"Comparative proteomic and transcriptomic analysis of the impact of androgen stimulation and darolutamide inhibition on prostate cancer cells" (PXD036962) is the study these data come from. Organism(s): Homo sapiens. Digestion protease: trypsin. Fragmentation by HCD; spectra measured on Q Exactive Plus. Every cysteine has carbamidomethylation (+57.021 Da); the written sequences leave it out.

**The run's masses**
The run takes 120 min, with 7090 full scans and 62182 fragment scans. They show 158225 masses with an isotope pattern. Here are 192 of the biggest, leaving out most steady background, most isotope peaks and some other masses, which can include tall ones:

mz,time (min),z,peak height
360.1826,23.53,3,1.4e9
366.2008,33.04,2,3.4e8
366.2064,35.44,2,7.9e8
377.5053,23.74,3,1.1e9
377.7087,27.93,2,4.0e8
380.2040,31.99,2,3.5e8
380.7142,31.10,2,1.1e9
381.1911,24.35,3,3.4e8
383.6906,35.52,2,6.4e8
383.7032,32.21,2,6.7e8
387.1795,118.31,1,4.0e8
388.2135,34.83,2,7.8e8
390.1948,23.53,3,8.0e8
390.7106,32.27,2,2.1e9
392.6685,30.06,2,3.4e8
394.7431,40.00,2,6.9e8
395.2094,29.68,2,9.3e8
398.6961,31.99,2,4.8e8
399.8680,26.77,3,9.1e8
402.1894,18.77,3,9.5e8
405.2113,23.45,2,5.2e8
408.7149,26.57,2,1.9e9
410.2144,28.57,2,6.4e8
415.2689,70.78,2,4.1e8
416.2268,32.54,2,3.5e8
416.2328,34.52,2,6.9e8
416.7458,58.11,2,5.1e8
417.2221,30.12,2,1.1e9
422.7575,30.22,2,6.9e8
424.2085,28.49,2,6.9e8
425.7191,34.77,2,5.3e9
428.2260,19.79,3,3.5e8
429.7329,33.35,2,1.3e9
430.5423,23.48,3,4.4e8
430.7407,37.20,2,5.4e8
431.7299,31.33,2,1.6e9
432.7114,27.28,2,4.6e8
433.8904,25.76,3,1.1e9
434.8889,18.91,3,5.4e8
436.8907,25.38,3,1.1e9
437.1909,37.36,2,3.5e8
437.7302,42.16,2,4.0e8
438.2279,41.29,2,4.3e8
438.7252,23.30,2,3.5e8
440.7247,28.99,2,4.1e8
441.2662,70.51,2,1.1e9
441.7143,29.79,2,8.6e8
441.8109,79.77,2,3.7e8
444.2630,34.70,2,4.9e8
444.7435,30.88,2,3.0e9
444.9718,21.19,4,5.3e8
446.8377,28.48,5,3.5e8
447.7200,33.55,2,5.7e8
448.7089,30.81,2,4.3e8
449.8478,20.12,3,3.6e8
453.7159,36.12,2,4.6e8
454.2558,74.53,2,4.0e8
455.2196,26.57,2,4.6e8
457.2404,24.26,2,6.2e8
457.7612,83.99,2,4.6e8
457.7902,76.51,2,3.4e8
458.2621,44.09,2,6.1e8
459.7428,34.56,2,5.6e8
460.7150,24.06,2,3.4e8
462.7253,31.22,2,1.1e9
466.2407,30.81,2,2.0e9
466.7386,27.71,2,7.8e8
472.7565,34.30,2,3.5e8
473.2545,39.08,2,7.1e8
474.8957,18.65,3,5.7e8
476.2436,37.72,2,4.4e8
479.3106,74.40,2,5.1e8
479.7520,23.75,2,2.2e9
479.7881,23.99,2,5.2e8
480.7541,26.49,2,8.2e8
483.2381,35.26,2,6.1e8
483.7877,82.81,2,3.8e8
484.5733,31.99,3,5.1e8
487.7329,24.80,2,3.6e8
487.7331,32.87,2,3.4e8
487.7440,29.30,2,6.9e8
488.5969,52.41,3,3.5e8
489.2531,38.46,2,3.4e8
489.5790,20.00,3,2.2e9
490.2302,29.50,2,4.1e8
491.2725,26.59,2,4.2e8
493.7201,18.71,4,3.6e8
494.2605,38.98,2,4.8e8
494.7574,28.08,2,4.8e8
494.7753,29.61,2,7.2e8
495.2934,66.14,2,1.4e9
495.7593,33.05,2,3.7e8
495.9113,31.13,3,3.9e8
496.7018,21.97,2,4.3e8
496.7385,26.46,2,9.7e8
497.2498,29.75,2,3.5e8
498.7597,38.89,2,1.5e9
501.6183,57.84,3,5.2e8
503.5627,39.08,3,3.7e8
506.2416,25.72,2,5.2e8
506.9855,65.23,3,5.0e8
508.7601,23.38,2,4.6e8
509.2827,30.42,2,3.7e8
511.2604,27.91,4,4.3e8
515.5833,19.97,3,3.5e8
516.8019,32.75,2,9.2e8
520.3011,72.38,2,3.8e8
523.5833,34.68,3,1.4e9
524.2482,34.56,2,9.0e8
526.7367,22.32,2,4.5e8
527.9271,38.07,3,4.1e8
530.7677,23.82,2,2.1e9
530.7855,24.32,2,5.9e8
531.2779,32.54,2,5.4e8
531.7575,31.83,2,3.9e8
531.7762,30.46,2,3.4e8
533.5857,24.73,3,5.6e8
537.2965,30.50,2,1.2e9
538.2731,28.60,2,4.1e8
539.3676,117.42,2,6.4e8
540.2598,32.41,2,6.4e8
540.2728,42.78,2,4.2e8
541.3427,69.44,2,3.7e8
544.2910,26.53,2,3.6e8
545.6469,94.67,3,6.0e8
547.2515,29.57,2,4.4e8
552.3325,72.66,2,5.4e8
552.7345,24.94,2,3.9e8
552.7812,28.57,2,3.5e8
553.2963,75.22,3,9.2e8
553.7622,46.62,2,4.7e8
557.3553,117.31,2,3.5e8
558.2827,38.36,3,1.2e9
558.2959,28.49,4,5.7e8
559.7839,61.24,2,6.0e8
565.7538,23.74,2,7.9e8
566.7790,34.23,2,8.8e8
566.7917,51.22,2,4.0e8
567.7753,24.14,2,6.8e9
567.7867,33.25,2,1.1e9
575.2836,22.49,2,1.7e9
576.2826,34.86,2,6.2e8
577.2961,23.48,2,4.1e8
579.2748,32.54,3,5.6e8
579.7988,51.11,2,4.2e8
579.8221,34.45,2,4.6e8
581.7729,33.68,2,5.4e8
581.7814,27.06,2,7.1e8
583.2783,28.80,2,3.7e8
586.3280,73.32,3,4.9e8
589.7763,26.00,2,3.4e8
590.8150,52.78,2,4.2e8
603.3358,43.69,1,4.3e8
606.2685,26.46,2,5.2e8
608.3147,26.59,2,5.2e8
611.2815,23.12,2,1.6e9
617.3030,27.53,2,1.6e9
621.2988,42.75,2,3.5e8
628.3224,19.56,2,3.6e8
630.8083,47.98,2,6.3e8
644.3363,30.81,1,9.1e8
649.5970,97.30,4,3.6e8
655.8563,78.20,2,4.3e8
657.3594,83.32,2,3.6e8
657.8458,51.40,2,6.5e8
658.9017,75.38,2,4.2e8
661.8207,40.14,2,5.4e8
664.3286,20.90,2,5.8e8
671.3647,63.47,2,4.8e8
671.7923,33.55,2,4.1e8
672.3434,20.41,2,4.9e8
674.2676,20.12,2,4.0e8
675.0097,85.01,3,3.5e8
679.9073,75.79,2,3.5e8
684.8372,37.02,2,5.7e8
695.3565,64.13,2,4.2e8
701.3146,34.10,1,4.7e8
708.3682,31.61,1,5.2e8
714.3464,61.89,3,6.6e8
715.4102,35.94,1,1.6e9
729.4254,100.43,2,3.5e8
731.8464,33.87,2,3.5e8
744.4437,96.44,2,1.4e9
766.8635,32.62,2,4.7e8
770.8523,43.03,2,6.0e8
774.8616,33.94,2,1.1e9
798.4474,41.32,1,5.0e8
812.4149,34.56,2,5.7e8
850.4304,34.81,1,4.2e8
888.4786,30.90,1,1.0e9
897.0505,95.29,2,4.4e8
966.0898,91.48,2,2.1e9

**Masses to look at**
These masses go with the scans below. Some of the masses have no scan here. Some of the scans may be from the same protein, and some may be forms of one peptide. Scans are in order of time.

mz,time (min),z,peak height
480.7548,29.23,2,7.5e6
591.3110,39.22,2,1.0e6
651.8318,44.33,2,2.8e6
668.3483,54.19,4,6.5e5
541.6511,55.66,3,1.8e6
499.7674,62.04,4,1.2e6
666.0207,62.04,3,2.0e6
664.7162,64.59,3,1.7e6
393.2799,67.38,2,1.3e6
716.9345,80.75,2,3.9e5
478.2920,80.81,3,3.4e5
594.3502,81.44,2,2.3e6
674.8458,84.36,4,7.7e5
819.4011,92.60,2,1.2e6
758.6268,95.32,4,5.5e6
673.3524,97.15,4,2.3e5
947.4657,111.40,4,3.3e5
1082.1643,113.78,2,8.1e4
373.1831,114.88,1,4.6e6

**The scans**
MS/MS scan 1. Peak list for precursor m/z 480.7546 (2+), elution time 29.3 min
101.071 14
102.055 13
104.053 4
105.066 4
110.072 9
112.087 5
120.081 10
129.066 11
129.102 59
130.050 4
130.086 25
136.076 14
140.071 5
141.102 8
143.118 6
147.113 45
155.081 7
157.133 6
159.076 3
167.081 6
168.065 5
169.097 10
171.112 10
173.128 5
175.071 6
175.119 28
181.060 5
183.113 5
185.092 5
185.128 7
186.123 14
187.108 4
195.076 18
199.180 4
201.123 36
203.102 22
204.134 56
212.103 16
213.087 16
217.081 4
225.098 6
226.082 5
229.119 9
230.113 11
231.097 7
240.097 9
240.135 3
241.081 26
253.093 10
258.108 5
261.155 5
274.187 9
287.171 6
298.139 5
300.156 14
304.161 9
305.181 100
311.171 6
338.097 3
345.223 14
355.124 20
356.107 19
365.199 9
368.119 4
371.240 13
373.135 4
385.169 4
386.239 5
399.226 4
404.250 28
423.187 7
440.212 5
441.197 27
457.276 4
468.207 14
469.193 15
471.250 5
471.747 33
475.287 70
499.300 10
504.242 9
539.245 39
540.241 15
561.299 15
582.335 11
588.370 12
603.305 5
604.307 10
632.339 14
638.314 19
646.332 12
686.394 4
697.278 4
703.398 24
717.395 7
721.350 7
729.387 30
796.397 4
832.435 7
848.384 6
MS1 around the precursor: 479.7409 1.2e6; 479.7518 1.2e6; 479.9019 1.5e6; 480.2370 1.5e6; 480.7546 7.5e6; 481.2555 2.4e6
Interpreted peaks: 101.07 is a1; 102.06 is imm(E); 129.10 is y1-H2O; 130.09 is y1-NH3; 143.12 is int. AV-CO; 147.11 is y1; 157.13 is int. IA-CO; 159.08 is int. TG; 171.11 is int. AV; 173.13 is int. VT-CO; 183.11 is int. VT-H2O; 185.13 is int. IA; 186.12 is y2-H2O; 187.11 is y2-NH3; 201.12 is int. VT; 204.13 is y2; 229.12 is int. DI; 230.11 is a2; 240.10 is b2-H2O; 241.08 is b2-NH3; 258.11 is b2; 287.17 is y3-H2O; 300.16 is int. DIA; 305.18 is y3; 355.12 is b3-H2O; 356.11 is b3-NH3; 373.14 is b3; 386.24 is y4-H2O; 399.23 is int. DIAV; 404.25 is y4; 457.28 is y5-H2O; 468.21 is b4-H2O; 469.19 is b4-NH3; 471.75 is prec-H2O^2; 475.29 is y5; 539.25 is b5-H2O; 588.37 is y6; 638.31 is b6-H2O; 703.40 is y7; 832.44 is y8
Candidates, best first:
1) QEDIAVTGK (99%)
From: Deubiquitinating protein VCPIP1 (VCPIP1, Q96JH7)

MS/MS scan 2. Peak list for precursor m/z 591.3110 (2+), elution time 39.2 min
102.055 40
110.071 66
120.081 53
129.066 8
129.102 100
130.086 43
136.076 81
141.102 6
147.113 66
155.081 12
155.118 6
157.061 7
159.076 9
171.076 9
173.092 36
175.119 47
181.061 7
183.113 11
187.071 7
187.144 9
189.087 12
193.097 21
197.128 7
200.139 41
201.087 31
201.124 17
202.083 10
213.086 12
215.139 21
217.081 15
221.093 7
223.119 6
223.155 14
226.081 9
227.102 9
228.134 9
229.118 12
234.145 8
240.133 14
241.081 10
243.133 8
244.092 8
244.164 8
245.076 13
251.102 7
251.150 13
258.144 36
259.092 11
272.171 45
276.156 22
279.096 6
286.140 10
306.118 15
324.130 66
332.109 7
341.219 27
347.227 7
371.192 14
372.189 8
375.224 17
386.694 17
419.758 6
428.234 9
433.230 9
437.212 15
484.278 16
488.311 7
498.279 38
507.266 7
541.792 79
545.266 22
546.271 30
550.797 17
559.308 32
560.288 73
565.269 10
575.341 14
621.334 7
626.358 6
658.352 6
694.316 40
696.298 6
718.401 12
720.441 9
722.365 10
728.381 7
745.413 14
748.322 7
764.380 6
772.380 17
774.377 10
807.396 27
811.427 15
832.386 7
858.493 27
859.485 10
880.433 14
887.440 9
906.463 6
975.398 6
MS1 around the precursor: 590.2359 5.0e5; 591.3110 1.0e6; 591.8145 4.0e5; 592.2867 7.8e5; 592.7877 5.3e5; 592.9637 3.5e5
Interpreted peaks: 102.06 is imm(E); 110.07 is imm(H); 129.10 is y1-H2O; 130.09 is y1-NH3; 147.11 is y1; 159.08 is a2; 187.07 is b2; 258.14 is y2-H2O; 276.16 is y2; 306.12 is b3-H2O; 324.13 is b3; 371.19 is int. IQE; 375.22 is y3; 437.21 is b4; 484.28 is int. IQEI; 488.31 is y4; 498.28 is y8^2; 565.27 is b5; 694.32 is b6; 728.38 is y6-NH3; 745.41 is y6; 807.40 is b7; 858.49 is y7; 906.46 is b8
Candidates, best first:
1) DAHIQEIVEK (99%)
From: Nicotinamide/nicotinic acid mononucleotide adenylyltransferase 3 (NMNAT3, Q96T66)

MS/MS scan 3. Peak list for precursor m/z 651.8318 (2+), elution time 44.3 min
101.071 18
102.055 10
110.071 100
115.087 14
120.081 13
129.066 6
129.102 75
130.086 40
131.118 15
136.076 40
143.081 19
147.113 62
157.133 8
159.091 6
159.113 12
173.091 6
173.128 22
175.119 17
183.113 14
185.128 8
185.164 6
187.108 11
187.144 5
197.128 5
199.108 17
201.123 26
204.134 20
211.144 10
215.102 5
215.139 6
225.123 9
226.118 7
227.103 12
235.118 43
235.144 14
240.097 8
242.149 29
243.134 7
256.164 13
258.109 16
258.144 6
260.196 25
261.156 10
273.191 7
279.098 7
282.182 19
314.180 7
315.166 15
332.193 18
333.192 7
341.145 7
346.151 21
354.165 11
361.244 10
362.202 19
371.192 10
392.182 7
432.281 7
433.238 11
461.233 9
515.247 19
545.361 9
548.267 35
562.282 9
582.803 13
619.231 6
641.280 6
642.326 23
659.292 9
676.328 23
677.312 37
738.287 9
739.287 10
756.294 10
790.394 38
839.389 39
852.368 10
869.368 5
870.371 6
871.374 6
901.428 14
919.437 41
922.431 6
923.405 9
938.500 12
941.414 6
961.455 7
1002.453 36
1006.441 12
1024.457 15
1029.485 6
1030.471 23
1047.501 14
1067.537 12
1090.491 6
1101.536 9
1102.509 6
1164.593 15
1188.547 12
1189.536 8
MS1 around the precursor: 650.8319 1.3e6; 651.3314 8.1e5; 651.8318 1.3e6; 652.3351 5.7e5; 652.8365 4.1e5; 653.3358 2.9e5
Interpreted peaks: 101.07 is imm(Q); 102.06 is imm(E); 115.09 is a2; 129.10 is y1-H2O; 130.09 is y1-NH3; 143.08 is b2; 147.11 is y1; 187.11 is y2-NH3; 204.13 is y2; 256.16 is b3; 314.18 is y3-H2O; 315.17 is y3-NH3; 332.19 is y3; 371.19 is int. LQE; 461.23 is y4; 515.25 is y9-H2O^2; 548.27 is y5; 677.31 is y6; 790.39 is y7; 901.43 is y8-H2O; 919.44 is y8; 1029.49 is y9-H2O; 1030.47 is y9-NH3; 1047.50 is y9
Candidates, best first:
1) AALQELESEQGK (99%)
From: Pericentrin (PCNT, O95613)

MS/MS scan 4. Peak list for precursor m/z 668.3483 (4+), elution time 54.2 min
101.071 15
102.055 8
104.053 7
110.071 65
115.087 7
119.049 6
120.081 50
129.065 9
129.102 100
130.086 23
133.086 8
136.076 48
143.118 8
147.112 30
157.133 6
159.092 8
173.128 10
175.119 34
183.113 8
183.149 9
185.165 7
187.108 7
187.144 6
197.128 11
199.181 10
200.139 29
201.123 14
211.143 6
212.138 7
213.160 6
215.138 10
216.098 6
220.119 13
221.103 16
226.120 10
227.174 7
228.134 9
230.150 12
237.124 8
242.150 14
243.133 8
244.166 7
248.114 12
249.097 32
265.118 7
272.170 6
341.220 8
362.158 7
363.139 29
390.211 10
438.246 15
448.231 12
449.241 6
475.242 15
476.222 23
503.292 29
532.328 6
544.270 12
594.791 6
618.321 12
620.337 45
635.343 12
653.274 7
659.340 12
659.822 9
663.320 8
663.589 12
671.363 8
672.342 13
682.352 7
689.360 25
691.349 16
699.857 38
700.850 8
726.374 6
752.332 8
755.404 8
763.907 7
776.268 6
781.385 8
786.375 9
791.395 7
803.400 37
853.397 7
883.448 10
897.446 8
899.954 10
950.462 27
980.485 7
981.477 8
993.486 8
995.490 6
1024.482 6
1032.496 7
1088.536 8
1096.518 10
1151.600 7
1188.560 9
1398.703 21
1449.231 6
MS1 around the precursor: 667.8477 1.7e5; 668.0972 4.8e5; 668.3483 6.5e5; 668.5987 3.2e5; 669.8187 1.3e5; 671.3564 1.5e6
Interpreted peaks: 101.07 is a1; 110.07 is imm(H); 120.08 is imm(F); 136.08 is imm(Y); 173.13 is int. LS-CO; 175.12 is y1; 183.11 is int. LS-H2O; 183.15 is int. PL-CO; 187.14 is int. LT-CO; 197.13 is int. LT-H2O; 199.18 is int. IL-CO; 200.14 is int. NI-CO; 201.12 is int. LS; 211.14 is int. PL; 212.14 is int. TK-H2O; 215.14 is int. LT; 216.10 is int. NT; 227.17 is int. IL; 228.13 is int. NI; 230.15 is int. TK; 237.12 is int. TY-CO; 248.11 is b2-H2O; 249.10 is b2-NH3; 265.12 is int. TY; 341.22 is int. NIL; 362.16 is b3-H2O; 363.14 is b3-NH3; 390.21 is y3; 475.24 is b4-H2O; 476.22 is b4-NH3; 503.29 is y4; 544.27 is y9^2; 594.79 is y10^2; 618.32 is y5; 663.59 is prec-NH3^4; 672.34 is y6-NH3; 689.36 is y6; 691.35 is y12-NH3^2; 699.86 is y12^2; 755.40 is y13-NH3^2; 763.91 is y13^2; 786.38 is y7-NH3; 803.40 is y7; 899.95 is y16^2; 950.46 is y8; 981.48 is y17^2; 1024.48 is b9-NH3; 1188.56 is y10; 1398.70 is y12
Candidates, best first:
1) QHNILTYGNTKPLTHFNADLSQR with an M+2 precursor (98%)
From: Mastermind-like protein 3 (MAML3, Q96JK9)

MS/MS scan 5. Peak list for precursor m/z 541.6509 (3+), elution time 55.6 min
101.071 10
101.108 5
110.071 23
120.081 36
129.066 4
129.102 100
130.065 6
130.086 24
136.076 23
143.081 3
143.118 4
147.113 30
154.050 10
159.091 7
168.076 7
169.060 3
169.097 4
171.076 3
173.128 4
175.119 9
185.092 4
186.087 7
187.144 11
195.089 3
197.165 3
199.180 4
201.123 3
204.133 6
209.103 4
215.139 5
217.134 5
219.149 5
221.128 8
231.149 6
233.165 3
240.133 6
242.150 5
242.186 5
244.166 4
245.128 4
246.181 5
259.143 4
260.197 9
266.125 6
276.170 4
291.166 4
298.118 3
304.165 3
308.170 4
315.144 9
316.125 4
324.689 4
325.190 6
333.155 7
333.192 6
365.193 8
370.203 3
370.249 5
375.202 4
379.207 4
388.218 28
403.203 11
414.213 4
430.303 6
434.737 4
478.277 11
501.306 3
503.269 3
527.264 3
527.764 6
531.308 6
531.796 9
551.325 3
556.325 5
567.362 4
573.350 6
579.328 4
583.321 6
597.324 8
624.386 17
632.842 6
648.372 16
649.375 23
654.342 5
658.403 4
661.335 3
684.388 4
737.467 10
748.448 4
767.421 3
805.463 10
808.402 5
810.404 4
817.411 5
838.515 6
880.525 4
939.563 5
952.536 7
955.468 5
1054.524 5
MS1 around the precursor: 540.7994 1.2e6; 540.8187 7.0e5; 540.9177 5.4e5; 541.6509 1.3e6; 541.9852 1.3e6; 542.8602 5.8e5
Interpreted peaks: 101.07 is imm(Q); 101.11 is a1; 110.07 is imm(H); 129.10 is y1-H2O; 130.09 is y1-NH3; 147.11 is y1; 159.09 is imm(W); 242.19 is b2; 260.20 is y2; 266.13 is int. GHA; 308.17 is int. LGH; 365.19 is int. GHAV; 370.25 is b3; 379.21 is int. LGHA; 430.30 is y4; 434.74 is b7-H2O^2; 556.33 is b4; 567.36 is y5; 597.32 is b10^2; 624.39 is y6; 632.84 is b11^2; 684.39 is b5; 737.47 is y7; 767.42 is b6-H2O; 838.52 is y8; 939.56 is y9
Candidates, best first:
1) KLQWQTTLGHAVLK (99%)
From: Cullin-4A (CUL4A, Q13619)

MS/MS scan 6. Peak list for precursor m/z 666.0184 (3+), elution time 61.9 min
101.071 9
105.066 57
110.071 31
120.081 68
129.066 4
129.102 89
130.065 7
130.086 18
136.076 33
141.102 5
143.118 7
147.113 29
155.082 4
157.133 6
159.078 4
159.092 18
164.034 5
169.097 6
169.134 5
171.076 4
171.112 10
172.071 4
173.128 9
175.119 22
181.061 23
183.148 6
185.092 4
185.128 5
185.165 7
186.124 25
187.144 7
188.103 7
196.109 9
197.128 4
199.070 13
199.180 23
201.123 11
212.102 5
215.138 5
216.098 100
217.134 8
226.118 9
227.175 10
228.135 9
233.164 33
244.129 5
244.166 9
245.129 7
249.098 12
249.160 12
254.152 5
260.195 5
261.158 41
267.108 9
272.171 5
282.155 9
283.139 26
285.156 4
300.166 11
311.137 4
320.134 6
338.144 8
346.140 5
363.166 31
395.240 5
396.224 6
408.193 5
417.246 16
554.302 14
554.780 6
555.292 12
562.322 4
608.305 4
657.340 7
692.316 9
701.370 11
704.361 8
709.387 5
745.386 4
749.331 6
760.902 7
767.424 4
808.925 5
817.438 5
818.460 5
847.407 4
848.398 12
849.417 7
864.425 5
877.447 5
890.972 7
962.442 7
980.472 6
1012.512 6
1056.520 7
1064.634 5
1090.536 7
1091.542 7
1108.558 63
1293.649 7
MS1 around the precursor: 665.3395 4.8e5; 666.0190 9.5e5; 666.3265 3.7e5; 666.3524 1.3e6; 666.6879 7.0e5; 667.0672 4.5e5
Interpreted peaks: 101.07 is imm(Q); 110.07 is imm(H); 120.08 is imm(F); 129.10 is y1-H2O; 130.09 is y1-NH3; 136.08 is imm(Y); 147.11 is y1; 172.07 is int. NG; 186.12 is int. GK; 188.10 is a2; 199.07 is b2-NH3; 199.18 is int. LI-CO; 216.10 is b2; 217.13 is int. PF-CO; 227.18 is int. LI; 228.14 is int. IN; 244.13 is y2-NH3; 245.13 is int. PF; 261.16 is y2; 285.16 is int. ING; 300.17 is int. NGK; 311.14 is int. FY; 346.14 is b3-NH3; 363.17 is b3; 408.19 is int. PFY; 417.25 is y4; 554.30 is y5; 554.78 is y9^2; 692.32 is int. PFYFH; 701.37 is y6; 704.36 is y12^2; 760.90 is y13^2; 808.93 is y14-NH3^2; 817.44 is y14^2; 847.41 is y7-NH3; 864.43 is y7; 890.97 is y15^2; 1091.54 is y9-NH3; 1108.56 is y9
Candidates, best first:
1) SQFLINGKPFYFHGVNK (99%)
From: Beta-glucuronidase (GUSB, P08236)

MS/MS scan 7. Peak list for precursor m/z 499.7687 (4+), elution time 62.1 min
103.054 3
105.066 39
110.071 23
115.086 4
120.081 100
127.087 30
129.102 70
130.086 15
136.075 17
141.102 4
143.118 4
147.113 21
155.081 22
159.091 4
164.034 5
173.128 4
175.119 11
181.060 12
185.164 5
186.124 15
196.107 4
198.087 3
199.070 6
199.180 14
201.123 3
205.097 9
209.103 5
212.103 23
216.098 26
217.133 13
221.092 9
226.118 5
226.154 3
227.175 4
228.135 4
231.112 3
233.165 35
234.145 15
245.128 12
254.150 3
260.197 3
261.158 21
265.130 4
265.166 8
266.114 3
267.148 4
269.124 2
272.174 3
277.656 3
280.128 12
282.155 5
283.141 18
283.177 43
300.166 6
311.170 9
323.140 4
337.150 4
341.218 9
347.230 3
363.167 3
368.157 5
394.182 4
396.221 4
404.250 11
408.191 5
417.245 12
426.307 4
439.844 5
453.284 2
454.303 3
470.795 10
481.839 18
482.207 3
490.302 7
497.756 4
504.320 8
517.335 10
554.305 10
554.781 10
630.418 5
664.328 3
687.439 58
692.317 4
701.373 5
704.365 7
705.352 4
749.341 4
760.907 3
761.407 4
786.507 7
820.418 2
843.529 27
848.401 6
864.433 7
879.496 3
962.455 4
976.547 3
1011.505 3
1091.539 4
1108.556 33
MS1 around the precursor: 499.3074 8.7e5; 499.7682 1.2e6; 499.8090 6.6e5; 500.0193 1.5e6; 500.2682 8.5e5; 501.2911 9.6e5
The same neutral mass as scan 6, in a different charge state and at about the same time. Shared peaks include that scan's y4, y5, y6, y7, y9, y9^2, y12^2 and y13^2.
Interpreted peaks: 110.07 is imm(H); 120.08 is imm(F); 129.10 is y1-H2O; 130.09 is y1-NH3; 136.08 is imm(Y); 147.11 is y1; 198.09 is b2-H2O; 199.07 is b2-NH3; 216.10 is b2; 261.16 is y2; 277.66 is y5^2; 283.18 is int. GKP; 300.17 is int. NGK; 341.22 is int. LIN; 363.17 is b3; 408.19 is int. PFY; 417.25 is y4; 554.31 is y5; 554.78 is y9^2; 692.32 is int. PFYFH; 701.37 is y6; 704.37 is y12^2; 749.34 is int. PFYFHG; 760.91 is y13^2; 761.41 is y13^2 iso1; 864.43 is y7; 1011.51 is y8; 1091.54 is y9-NH3; 1108.56 is y9
Candidates, best first:
1) SQFLINGKPFYFHGVNK (99%)
From: Beta-glucuronidase (GUSB, P08236)
Likely interfering peptide: HANAKPFEVPFLK, 3+, precursor 499.95. Ions: 209.10 is b2; 260.20 is y2; 394.18 is b4; 504.32 is y4; 879.50 is y7; 976.55 is y8

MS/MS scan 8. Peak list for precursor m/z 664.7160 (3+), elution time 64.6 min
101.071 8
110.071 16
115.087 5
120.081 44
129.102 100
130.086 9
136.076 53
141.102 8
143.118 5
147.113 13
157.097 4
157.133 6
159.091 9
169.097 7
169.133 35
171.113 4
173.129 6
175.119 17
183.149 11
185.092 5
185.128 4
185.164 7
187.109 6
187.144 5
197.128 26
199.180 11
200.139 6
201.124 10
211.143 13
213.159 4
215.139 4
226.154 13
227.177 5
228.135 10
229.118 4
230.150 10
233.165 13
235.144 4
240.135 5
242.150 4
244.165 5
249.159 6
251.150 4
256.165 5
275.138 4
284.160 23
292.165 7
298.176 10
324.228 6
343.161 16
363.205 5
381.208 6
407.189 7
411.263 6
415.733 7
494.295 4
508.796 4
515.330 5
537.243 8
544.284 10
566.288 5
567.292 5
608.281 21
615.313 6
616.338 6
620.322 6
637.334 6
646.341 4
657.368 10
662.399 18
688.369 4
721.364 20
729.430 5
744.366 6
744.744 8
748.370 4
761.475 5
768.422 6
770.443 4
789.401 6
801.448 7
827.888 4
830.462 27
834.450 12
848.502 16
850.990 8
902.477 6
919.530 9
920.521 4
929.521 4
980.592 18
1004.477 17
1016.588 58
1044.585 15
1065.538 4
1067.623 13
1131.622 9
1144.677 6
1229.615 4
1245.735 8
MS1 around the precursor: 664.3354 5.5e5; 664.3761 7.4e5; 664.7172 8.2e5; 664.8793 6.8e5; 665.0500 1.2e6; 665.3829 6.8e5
Interpreted peaks: 101.07 is imm(Q); 120.08 is imm(F); 136.08 is imm(Y); 175.12 is y1; 275.14 is b2-NH3; 292.17 is b2; 343.16 is int. DIN; 407.19 is b3; 508.80 is y9^2; 515.33 is y4; 616.34 is b11^2; 657.37 is b12-NH3^2; 662.40 is y5; 761.48 is y6; 848.50 is y7; 850.99 is y15^2; 919.53 is y8; 1016.59 is y9; 1144.68 is y10; 1245.74 is y11
Candidates, best first:
1) YKDINITKPASVFVQLR (99%)
From: Nuclear factor NF-kappa-B p105 subunit (NFKB1, P19838)

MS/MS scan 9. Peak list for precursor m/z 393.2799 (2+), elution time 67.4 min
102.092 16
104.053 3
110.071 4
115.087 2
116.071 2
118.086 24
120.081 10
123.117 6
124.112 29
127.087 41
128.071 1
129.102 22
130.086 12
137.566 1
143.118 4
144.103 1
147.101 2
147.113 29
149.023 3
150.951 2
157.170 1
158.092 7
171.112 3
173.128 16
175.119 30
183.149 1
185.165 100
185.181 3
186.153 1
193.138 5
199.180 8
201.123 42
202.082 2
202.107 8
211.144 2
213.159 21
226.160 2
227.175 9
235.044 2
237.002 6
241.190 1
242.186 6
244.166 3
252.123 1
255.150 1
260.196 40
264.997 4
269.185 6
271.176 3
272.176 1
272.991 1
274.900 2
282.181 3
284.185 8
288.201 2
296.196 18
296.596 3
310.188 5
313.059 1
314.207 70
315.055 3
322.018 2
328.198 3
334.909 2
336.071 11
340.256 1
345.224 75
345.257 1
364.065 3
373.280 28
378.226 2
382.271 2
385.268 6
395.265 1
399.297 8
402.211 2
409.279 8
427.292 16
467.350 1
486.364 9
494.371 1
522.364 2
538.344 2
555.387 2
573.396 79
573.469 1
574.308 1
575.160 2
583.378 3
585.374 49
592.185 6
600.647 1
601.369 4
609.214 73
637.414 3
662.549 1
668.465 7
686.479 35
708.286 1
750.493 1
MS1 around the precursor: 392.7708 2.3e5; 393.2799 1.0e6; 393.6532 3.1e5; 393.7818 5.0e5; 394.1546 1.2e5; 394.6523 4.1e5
Interpreted peaks: 129.10 is y1-H2O; 130.09 is y1-NH3; 147.11 is y1; 185.17 is a2; 213.16 is b2; 242.19 is y2-H2O; 260.20 is y2; 282.18 is b3-H2O; 296.20 is int. LSI-H2O; 314.21 is int. LSI; 340.26 is int. ILL; 373.28 is y3; 395.27 is b4-H2O; 427.29 is int. LSIL; 486.36 is y4; 555.39 is y5-H2O; 573.40 is y5; 668.47 is y6-H2O; 686.48 is y6
Candidates, best first:
1) VLSILLK (95%)
From: Nuclear factor NF-kappa-B p105 subunit (NFKB1, P19838) (or a close relative)

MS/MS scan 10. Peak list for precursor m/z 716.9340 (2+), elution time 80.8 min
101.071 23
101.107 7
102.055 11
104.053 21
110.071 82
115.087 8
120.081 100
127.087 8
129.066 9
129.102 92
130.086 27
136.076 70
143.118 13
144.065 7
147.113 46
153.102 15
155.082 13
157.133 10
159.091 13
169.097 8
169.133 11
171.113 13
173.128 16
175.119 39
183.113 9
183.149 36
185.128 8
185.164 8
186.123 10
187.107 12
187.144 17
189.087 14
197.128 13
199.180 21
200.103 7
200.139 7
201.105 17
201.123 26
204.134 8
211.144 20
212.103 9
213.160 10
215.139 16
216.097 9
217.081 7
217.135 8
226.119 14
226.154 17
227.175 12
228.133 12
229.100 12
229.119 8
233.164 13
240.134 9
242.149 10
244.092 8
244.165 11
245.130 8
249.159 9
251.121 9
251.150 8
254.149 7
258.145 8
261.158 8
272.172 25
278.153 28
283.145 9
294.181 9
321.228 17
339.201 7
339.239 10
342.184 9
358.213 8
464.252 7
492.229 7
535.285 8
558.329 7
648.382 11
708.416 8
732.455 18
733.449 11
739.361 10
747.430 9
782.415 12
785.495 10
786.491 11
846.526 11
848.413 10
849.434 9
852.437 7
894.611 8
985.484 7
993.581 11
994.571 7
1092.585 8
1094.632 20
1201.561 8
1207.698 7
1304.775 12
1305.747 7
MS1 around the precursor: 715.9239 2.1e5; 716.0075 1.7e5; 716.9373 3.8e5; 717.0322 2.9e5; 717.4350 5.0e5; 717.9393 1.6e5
Interpreted peaks: 101.11 is a1; 104.05 is imm(M); 120.08 is imm(F); 129.10 is y1-H2O; 130.09 is y1-NH3; 147.11 is y1; 226.15 is b2; 240.13 is int. ASV-H2O; 258.15 is int. ASV; 278.15 is y2; 321.23 is b3-H2O; 339.24 is b3; 464.25 is y4; 535.29 is y5; 558.33 is int. PITFV; 648.38 is y6; 708.42 is prec-NH3^2; 747.43 is y7; 785.50 is b7; 846.53 is y8; 993.58 is y9; 1094.63 is y10; 1207.70 is y11; 1304.78 is y12
Candidates, best first:
1) KPITFVVLASVMK (99%)
From: RNA N(6)-adenosine-methyltransferase METTL16 (METTL16, Q86W50)

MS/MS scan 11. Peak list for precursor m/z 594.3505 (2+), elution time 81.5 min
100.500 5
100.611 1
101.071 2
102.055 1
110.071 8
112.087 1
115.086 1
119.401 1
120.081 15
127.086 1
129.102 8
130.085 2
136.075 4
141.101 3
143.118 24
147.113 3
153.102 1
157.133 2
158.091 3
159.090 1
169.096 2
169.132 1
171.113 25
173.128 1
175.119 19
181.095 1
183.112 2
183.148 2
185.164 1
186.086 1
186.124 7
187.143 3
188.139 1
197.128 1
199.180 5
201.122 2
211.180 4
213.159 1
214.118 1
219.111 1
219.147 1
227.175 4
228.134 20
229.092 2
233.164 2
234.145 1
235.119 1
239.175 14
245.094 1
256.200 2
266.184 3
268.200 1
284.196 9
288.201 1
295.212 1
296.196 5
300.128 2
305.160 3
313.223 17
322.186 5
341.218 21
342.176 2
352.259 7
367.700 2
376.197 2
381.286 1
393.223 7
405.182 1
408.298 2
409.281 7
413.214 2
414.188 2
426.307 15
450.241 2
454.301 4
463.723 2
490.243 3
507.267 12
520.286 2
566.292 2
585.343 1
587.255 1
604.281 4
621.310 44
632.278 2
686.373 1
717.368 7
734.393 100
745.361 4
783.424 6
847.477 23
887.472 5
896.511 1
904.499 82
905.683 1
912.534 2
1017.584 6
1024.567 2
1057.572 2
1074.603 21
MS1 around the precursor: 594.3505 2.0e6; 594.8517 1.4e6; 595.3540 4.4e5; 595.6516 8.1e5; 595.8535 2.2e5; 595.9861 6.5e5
Interpreted peaks: 112.09 is imm(R-NH3); 120.08 is imm(F); 143.12 is a2; 153.10 is b2-H2O; 158.09 is y1-NH3; 171.11 is b2; 175.12 is y1; 186.09 is int. NA; 199.18 is int. IL-CO; 219.11 is int. AF; 227.18 is int. IL; 228.13 is int. LN; 229.09 is int. NN; 256.20 is a3; 266.18 is b3-H2O; 284.20 is b3; 300.13 is int. NNA; 305.16 is y2-NH3; 313.22 is a4; 322.19 is y2; 341.22 is b4; 342.18 is int. LNN; 367.70 is y6^2; 376.20 is y3-NH3; 393.22 is y3; 413.21 is int. LNNA; 426.31 is a5; 454.30 is b5; 490.24 is y4-NH3; 507.27 is y4; 585.34 is prec-H2O^2; 604.28 is y5-NH3; 621.31 is y5; 717.37 is y6-NH3; 734.39 is y6; 847.48 is y7; 887.47 is y8-NH3; 904.50 is y8; 1017.58 is y9; 1057.57 is y10-NH3; 1074.60 is y10
Candidates, best first:
1) LGLGILNNAFR (99%)
From: Nuclear factor NF-kappa-B p105 subunit (NFKB1, P19838)

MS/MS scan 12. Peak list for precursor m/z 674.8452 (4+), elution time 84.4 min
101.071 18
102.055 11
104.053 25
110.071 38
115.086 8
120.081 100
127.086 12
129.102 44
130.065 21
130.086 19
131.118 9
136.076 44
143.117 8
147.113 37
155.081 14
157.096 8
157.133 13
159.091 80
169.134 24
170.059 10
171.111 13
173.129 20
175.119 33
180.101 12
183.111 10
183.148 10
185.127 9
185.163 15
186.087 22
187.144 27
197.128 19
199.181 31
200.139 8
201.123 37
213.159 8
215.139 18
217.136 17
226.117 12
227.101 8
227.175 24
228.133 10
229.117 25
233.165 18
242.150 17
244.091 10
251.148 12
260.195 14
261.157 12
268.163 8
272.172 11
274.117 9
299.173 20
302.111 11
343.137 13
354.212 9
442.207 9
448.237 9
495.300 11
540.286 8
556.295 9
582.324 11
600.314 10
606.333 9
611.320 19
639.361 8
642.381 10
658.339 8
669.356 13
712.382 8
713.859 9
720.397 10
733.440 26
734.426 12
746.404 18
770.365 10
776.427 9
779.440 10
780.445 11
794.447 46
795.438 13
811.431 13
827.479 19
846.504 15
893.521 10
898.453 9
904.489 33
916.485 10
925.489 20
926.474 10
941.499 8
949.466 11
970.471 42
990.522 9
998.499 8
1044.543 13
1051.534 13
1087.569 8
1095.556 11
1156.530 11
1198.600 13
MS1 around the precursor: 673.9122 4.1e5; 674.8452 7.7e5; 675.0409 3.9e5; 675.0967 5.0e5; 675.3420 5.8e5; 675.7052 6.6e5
Interpreted peaks: 102.06 is imm(E); 110.07 is imm(H); 159.09 is imm(W); 175.12 is y1; 495.30 is b5; 540.29 is y4; 556.30 is y10^2; 582.32 is b6; 611.32 is y5; 669.36 is b7; 713.86 is y13^2; 811.43 is y7; 925.49 is y8; 970.47 is b9; 1156.53 is b10; 1198.60 is y11
Candidates, best first:
1) RGPAISSWDWLDISSVNSLAEVHR with an M+1 precursor (90%)
From: DNA polymerase subunit gamma-1 (POLG, P54098)

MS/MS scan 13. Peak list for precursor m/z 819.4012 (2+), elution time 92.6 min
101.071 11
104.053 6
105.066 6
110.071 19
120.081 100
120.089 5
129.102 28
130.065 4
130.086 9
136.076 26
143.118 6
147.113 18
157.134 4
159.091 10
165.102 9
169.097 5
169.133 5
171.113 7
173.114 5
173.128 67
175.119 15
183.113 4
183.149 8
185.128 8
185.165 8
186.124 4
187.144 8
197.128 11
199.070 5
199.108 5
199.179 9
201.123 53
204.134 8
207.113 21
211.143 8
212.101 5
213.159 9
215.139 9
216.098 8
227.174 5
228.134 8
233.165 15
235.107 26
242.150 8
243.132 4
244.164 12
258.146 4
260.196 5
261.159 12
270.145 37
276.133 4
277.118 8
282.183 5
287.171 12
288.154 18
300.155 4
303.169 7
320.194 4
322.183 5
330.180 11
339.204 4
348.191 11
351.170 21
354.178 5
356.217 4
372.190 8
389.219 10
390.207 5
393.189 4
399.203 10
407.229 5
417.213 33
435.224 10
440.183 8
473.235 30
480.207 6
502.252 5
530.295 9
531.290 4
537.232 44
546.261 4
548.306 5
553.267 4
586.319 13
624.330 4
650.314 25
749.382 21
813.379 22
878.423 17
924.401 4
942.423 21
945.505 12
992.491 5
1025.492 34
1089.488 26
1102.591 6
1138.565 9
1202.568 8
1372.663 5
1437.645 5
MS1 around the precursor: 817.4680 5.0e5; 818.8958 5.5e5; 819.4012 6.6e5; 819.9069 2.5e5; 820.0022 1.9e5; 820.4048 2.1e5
Interpreted peaks: 104.05 is imm(M); 120.08 is imm(F); 129.10 is y1-H2O; 130.09 is y1-NH3; 136.08 is imm(Y); 143.12 is int. IG-CO; 147.11 is y1; 171.11 is int. IG; 173.13 is a2; 183.11 is b2-H2O; 186.12 is y2-H2O; 201.12 is b2; 204.13 is y2; 207.11 is int. SF-CO; 233.17 is int. FL-CO; 235.11 is int. SF; 261.16 is int. FL; 270.15 is b3-H2O; 277.12 is int. FE; 287.17 is y3-CH4SO; 288.15 is b3; 300.16 is int. IGE; 330.18 is int. LSF-H2O; 348.19 is int. LSF; 351.17 is y3; 407.23 is a4; 417.21 is b4-H2O; 435.22 is b4; 440.18 is int. FEY; 473.24 is y5-CH4SO; 480.21 is y4; 530.30 is b5-H2O; 537.23 is y5; 548.31 is b5; 553.27 is int. LFEY; 586.32 is y6-CH4SO; 650.31 is y6; 749.38 is y7-CH4SO; 813.38 is y7; 878.42 is y8-CH4SO; 924.40 is y8-H2O; 942.42 is y8; 1025.49 is y9-CH4SO; 1089.49 is y9; 1202.57 is y10
Candidates, best first:
1) SLSFLFEYIGEM[Oxidation]GK with an M+1 precursor (90%)
2) KPNCFELYIPDNK (5%)
From: Splicing factor 3B subunit 1 (SF3B1, O75533)

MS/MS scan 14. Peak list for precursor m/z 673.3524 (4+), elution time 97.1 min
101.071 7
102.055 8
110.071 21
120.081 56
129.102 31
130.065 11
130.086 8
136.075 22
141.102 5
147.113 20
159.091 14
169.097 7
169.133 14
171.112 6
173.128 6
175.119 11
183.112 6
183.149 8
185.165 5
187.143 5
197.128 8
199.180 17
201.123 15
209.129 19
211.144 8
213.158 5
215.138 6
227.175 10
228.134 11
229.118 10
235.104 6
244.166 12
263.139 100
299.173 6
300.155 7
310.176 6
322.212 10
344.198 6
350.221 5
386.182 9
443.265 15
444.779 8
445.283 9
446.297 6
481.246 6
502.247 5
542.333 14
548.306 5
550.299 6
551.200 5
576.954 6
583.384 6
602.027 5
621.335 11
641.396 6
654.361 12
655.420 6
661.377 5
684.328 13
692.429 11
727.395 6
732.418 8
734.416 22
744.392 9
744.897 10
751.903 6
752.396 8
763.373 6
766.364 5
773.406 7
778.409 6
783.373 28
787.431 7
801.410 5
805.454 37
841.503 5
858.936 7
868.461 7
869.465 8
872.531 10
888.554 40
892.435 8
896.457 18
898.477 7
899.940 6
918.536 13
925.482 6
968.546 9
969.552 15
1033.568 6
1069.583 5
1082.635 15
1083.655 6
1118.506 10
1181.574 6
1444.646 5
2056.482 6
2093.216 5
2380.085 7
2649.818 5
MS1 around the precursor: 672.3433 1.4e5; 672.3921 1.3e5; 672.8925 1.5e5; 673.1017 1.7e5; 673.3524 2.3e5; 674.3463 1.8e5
Interpreted peaks: nothing assigned
Candidates, best first: no reliable match

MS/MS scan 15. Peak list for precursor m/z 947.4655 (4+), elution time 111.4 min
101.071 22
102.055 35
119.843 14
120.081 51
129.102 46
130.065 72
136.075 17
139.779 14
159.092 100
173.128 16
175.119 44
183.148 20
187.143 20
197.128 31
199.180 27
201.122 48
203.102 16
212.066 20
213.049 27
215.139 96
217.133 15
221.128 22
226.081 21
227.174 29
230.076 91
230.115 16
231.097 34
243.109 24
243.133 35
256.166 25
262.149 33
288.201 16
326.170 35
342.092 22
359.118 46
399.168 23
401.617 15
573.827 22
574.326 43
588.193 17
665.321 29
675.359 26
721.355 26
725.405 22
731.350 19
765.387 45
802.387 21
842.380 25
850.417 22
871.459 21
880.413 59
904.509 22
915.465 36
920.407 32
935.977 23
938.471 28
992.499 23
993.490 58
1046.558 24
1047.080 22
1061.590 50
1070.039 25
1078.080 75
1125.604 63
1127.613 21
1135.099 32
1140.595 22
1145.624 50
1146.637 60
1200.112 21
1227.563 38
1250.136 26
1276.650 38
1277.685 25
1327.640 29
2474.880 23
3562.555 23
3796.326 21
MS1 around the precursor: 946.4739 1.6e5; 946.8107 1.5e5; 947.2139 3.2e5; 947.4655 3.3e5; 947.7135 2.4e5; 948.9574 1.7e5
Interpreted peaks: 101.07 is imm(Q); 102.06 is imm(E); 120.08 is imm(F); 129.10 is y1-H2O; 159.09 is imm(W); 212.07 is b2-H2O; 213.05 is b2-NH3; 230.08 is b2; 342.09 is b3-NH3; 359.12 is b3; 588.19 is b5; 665.32 is y6; 871.46 is y15^2; 915.47 is y8; 935.98 is y16^2; 1078.08 is y19^2; 1125.60 is y10
Candidates, best first:
1) DNENDNQTGLWTELGNIENNFLKPLHIGLNM[Oxidation]SK with an M+2 precursor (60%)
2) DNENDNQTGLWTELGN[Deamidated]IENNFLKPLHIGLNM[Oxidation]SK with an M+1 precursor (25%)
From: Glomulin (GLMN, Q92990)

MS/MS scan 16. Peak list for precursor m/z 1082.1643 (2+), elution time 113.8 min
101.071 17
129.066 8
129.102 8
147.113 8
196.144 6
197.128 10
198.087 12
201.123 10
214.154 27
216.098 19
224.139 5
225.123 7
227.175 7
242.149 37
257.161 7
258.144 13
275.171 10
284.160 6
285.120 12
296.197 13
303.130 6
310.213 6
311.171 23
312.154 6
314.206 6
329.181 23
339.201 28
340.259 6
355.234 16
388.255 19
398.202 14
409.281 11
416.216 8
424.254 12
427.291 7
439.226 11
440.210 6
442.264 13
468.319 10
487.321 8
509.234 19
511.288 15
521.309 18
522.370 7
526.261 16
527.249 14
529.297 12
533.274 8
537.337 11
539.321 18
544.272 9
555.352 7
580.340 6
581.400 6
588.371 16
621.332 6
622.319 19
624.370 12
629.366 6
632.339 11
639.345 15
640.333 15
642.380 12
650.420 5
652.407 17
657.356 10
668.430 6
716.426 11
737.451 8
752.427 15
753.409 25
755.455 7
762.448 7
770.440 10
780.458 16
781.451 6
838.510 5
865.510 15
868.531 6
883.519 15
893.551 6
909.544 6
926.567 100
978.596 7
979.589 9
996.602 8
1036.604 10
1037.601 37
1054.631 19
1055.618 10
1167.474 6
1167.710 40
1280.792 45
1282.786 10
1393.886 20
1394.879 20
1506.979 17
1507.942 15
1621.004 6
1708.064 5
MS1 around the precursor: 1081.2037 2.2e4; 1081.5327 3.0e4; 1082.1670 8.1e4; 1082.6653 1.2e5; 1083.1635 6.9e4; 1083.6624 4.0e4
Interpreted peaks: 101.07 is a1; 129.10 is y1-H2O; 147.11 is y1; 198.09 is int. SQ-H2O; 201.12 is int. IS; 214.15 is a2; 216.10 is int. SQ; 224.14 is b2-H2O; 225.12 is b2-NH3; 227.18 is int. IL; 242.15 is b2; 257.16 is y2-H2O; 258.14 is y2-NH3; 275.17 is y2; 285.12 is int. SQS-H2O; 296.20 is int. SIL-H2O; 303.13 is int. SQS; 311.17 is b3-H2O; 312.15 is b3-NH3; 314.21 is int. SIL; 329.18 is b3; 339.20 is int. LQP; 340.26 is int. ILL; 355.23 is int. LLQ; 388.26 is y3; 416.22 is int. ISQS; 427.29 is int. SILL; 439.23 is b4-H2O; 440.21 is b4-NH3; 442.26 is int. QSIL; 468.32 is int. LLLQ; 487.32 is y4; 526.26 is b5-H2O; 527.25 is b5-NH3; 539.32 is int. PLQTV; 544.27 is b5; 588.37 is y5; 629.37 is a6; 639.35 is b6-H2O; 640.33 is b6-NH3; 652.41 is int. PLQTVI; 657.36 is b6; 716.43 is y6; 752.43 is b7-H2O; 753.41 is b7-NH3; 770.44 is b7; 865.51 is b8-H2O; 883.52 is b8; 909.54 is y8-NH3; 926.57 is y8; 978.60 is b9-H2O; 979.59 is b9-NH3; 996.60 is b9; 1037.60 is y9-NH3; 1054.63 is y9; 1167.71 is y10; 1280.79 is y11; 1393.89 is y12; 1394.88 is y12 iso1
Candidates, best first:
1) QISQSILLLLQPLQTVIQK (99%)
From: Glomulin (GLMN, Q92990)

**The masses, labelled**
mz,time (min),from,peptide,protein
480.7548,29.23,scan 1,QEDIAVTGK,VCPIP1
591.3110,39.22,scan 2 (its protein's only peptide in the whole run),DAHIQEIVEK,NMNAT3 (rests on one peptide)
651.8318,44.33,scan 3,AALQELESEQGK,PCNT
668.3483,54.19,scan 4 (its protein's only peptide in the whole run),QHNILTYGNTKPLTHFNADLSQR with an M+2 precursor,MAML3 (rests on one peptide)
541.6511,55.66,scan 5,KLQWQTTLGHAVLK,CUL4A
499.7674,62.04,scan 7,SQFLINGKPFYFHGVNK,GUSB
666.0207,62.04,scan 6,SQFLINGKPFYFHGVNK,GUSB
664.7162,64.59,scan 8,YKDINITKPASVFVQLR,NFKB1
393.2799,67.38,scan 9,VLSILLK,NFKB1 (or a close relative)
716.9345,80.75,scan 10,KPITFVVLASVMK,METTL16
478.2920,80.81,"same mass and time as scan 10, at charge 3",KPITFVVLASVMK,METTL16
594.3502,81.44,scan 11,LGLGILNNAFR,NFKB1
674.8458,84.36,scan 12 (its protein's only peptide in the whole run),RGPAISSWDWLDISSVNSLAEVHR with an M+1 precursor,POLG (rests on one peptide)
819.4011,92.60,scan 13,SLSFLFEYIGEM[Oxidation]GK with an M+1 precursor,SF3B1
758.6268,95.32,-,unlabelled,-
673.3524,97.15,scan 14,unlabelled,-
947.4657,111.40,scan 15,DNENDNQTGLWTELGNIENNFLKPLHIGLNM[Oxidation]SK with an M+2 precursor (uncertain),GLMN
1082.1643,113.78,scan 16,QISQSILLLLQPLQTVIQK,GLMN
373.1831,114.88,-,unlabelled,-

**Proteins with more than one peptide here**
- Scans 8, 9 and 11: 3 peptides of Nuclear factor NF-kappa-B p105 subunit (NFKB1, P19838). These scans cover residues 318-334, 630-636 and 839-849 of its 968 residues. 1 of the peptides could also come from a close relative.
- Scans 15 and 16: 2 peptides of Glomulin (GLMN, Q92990). These scans cover residues 117-135 and 485-517 of its 594 residues.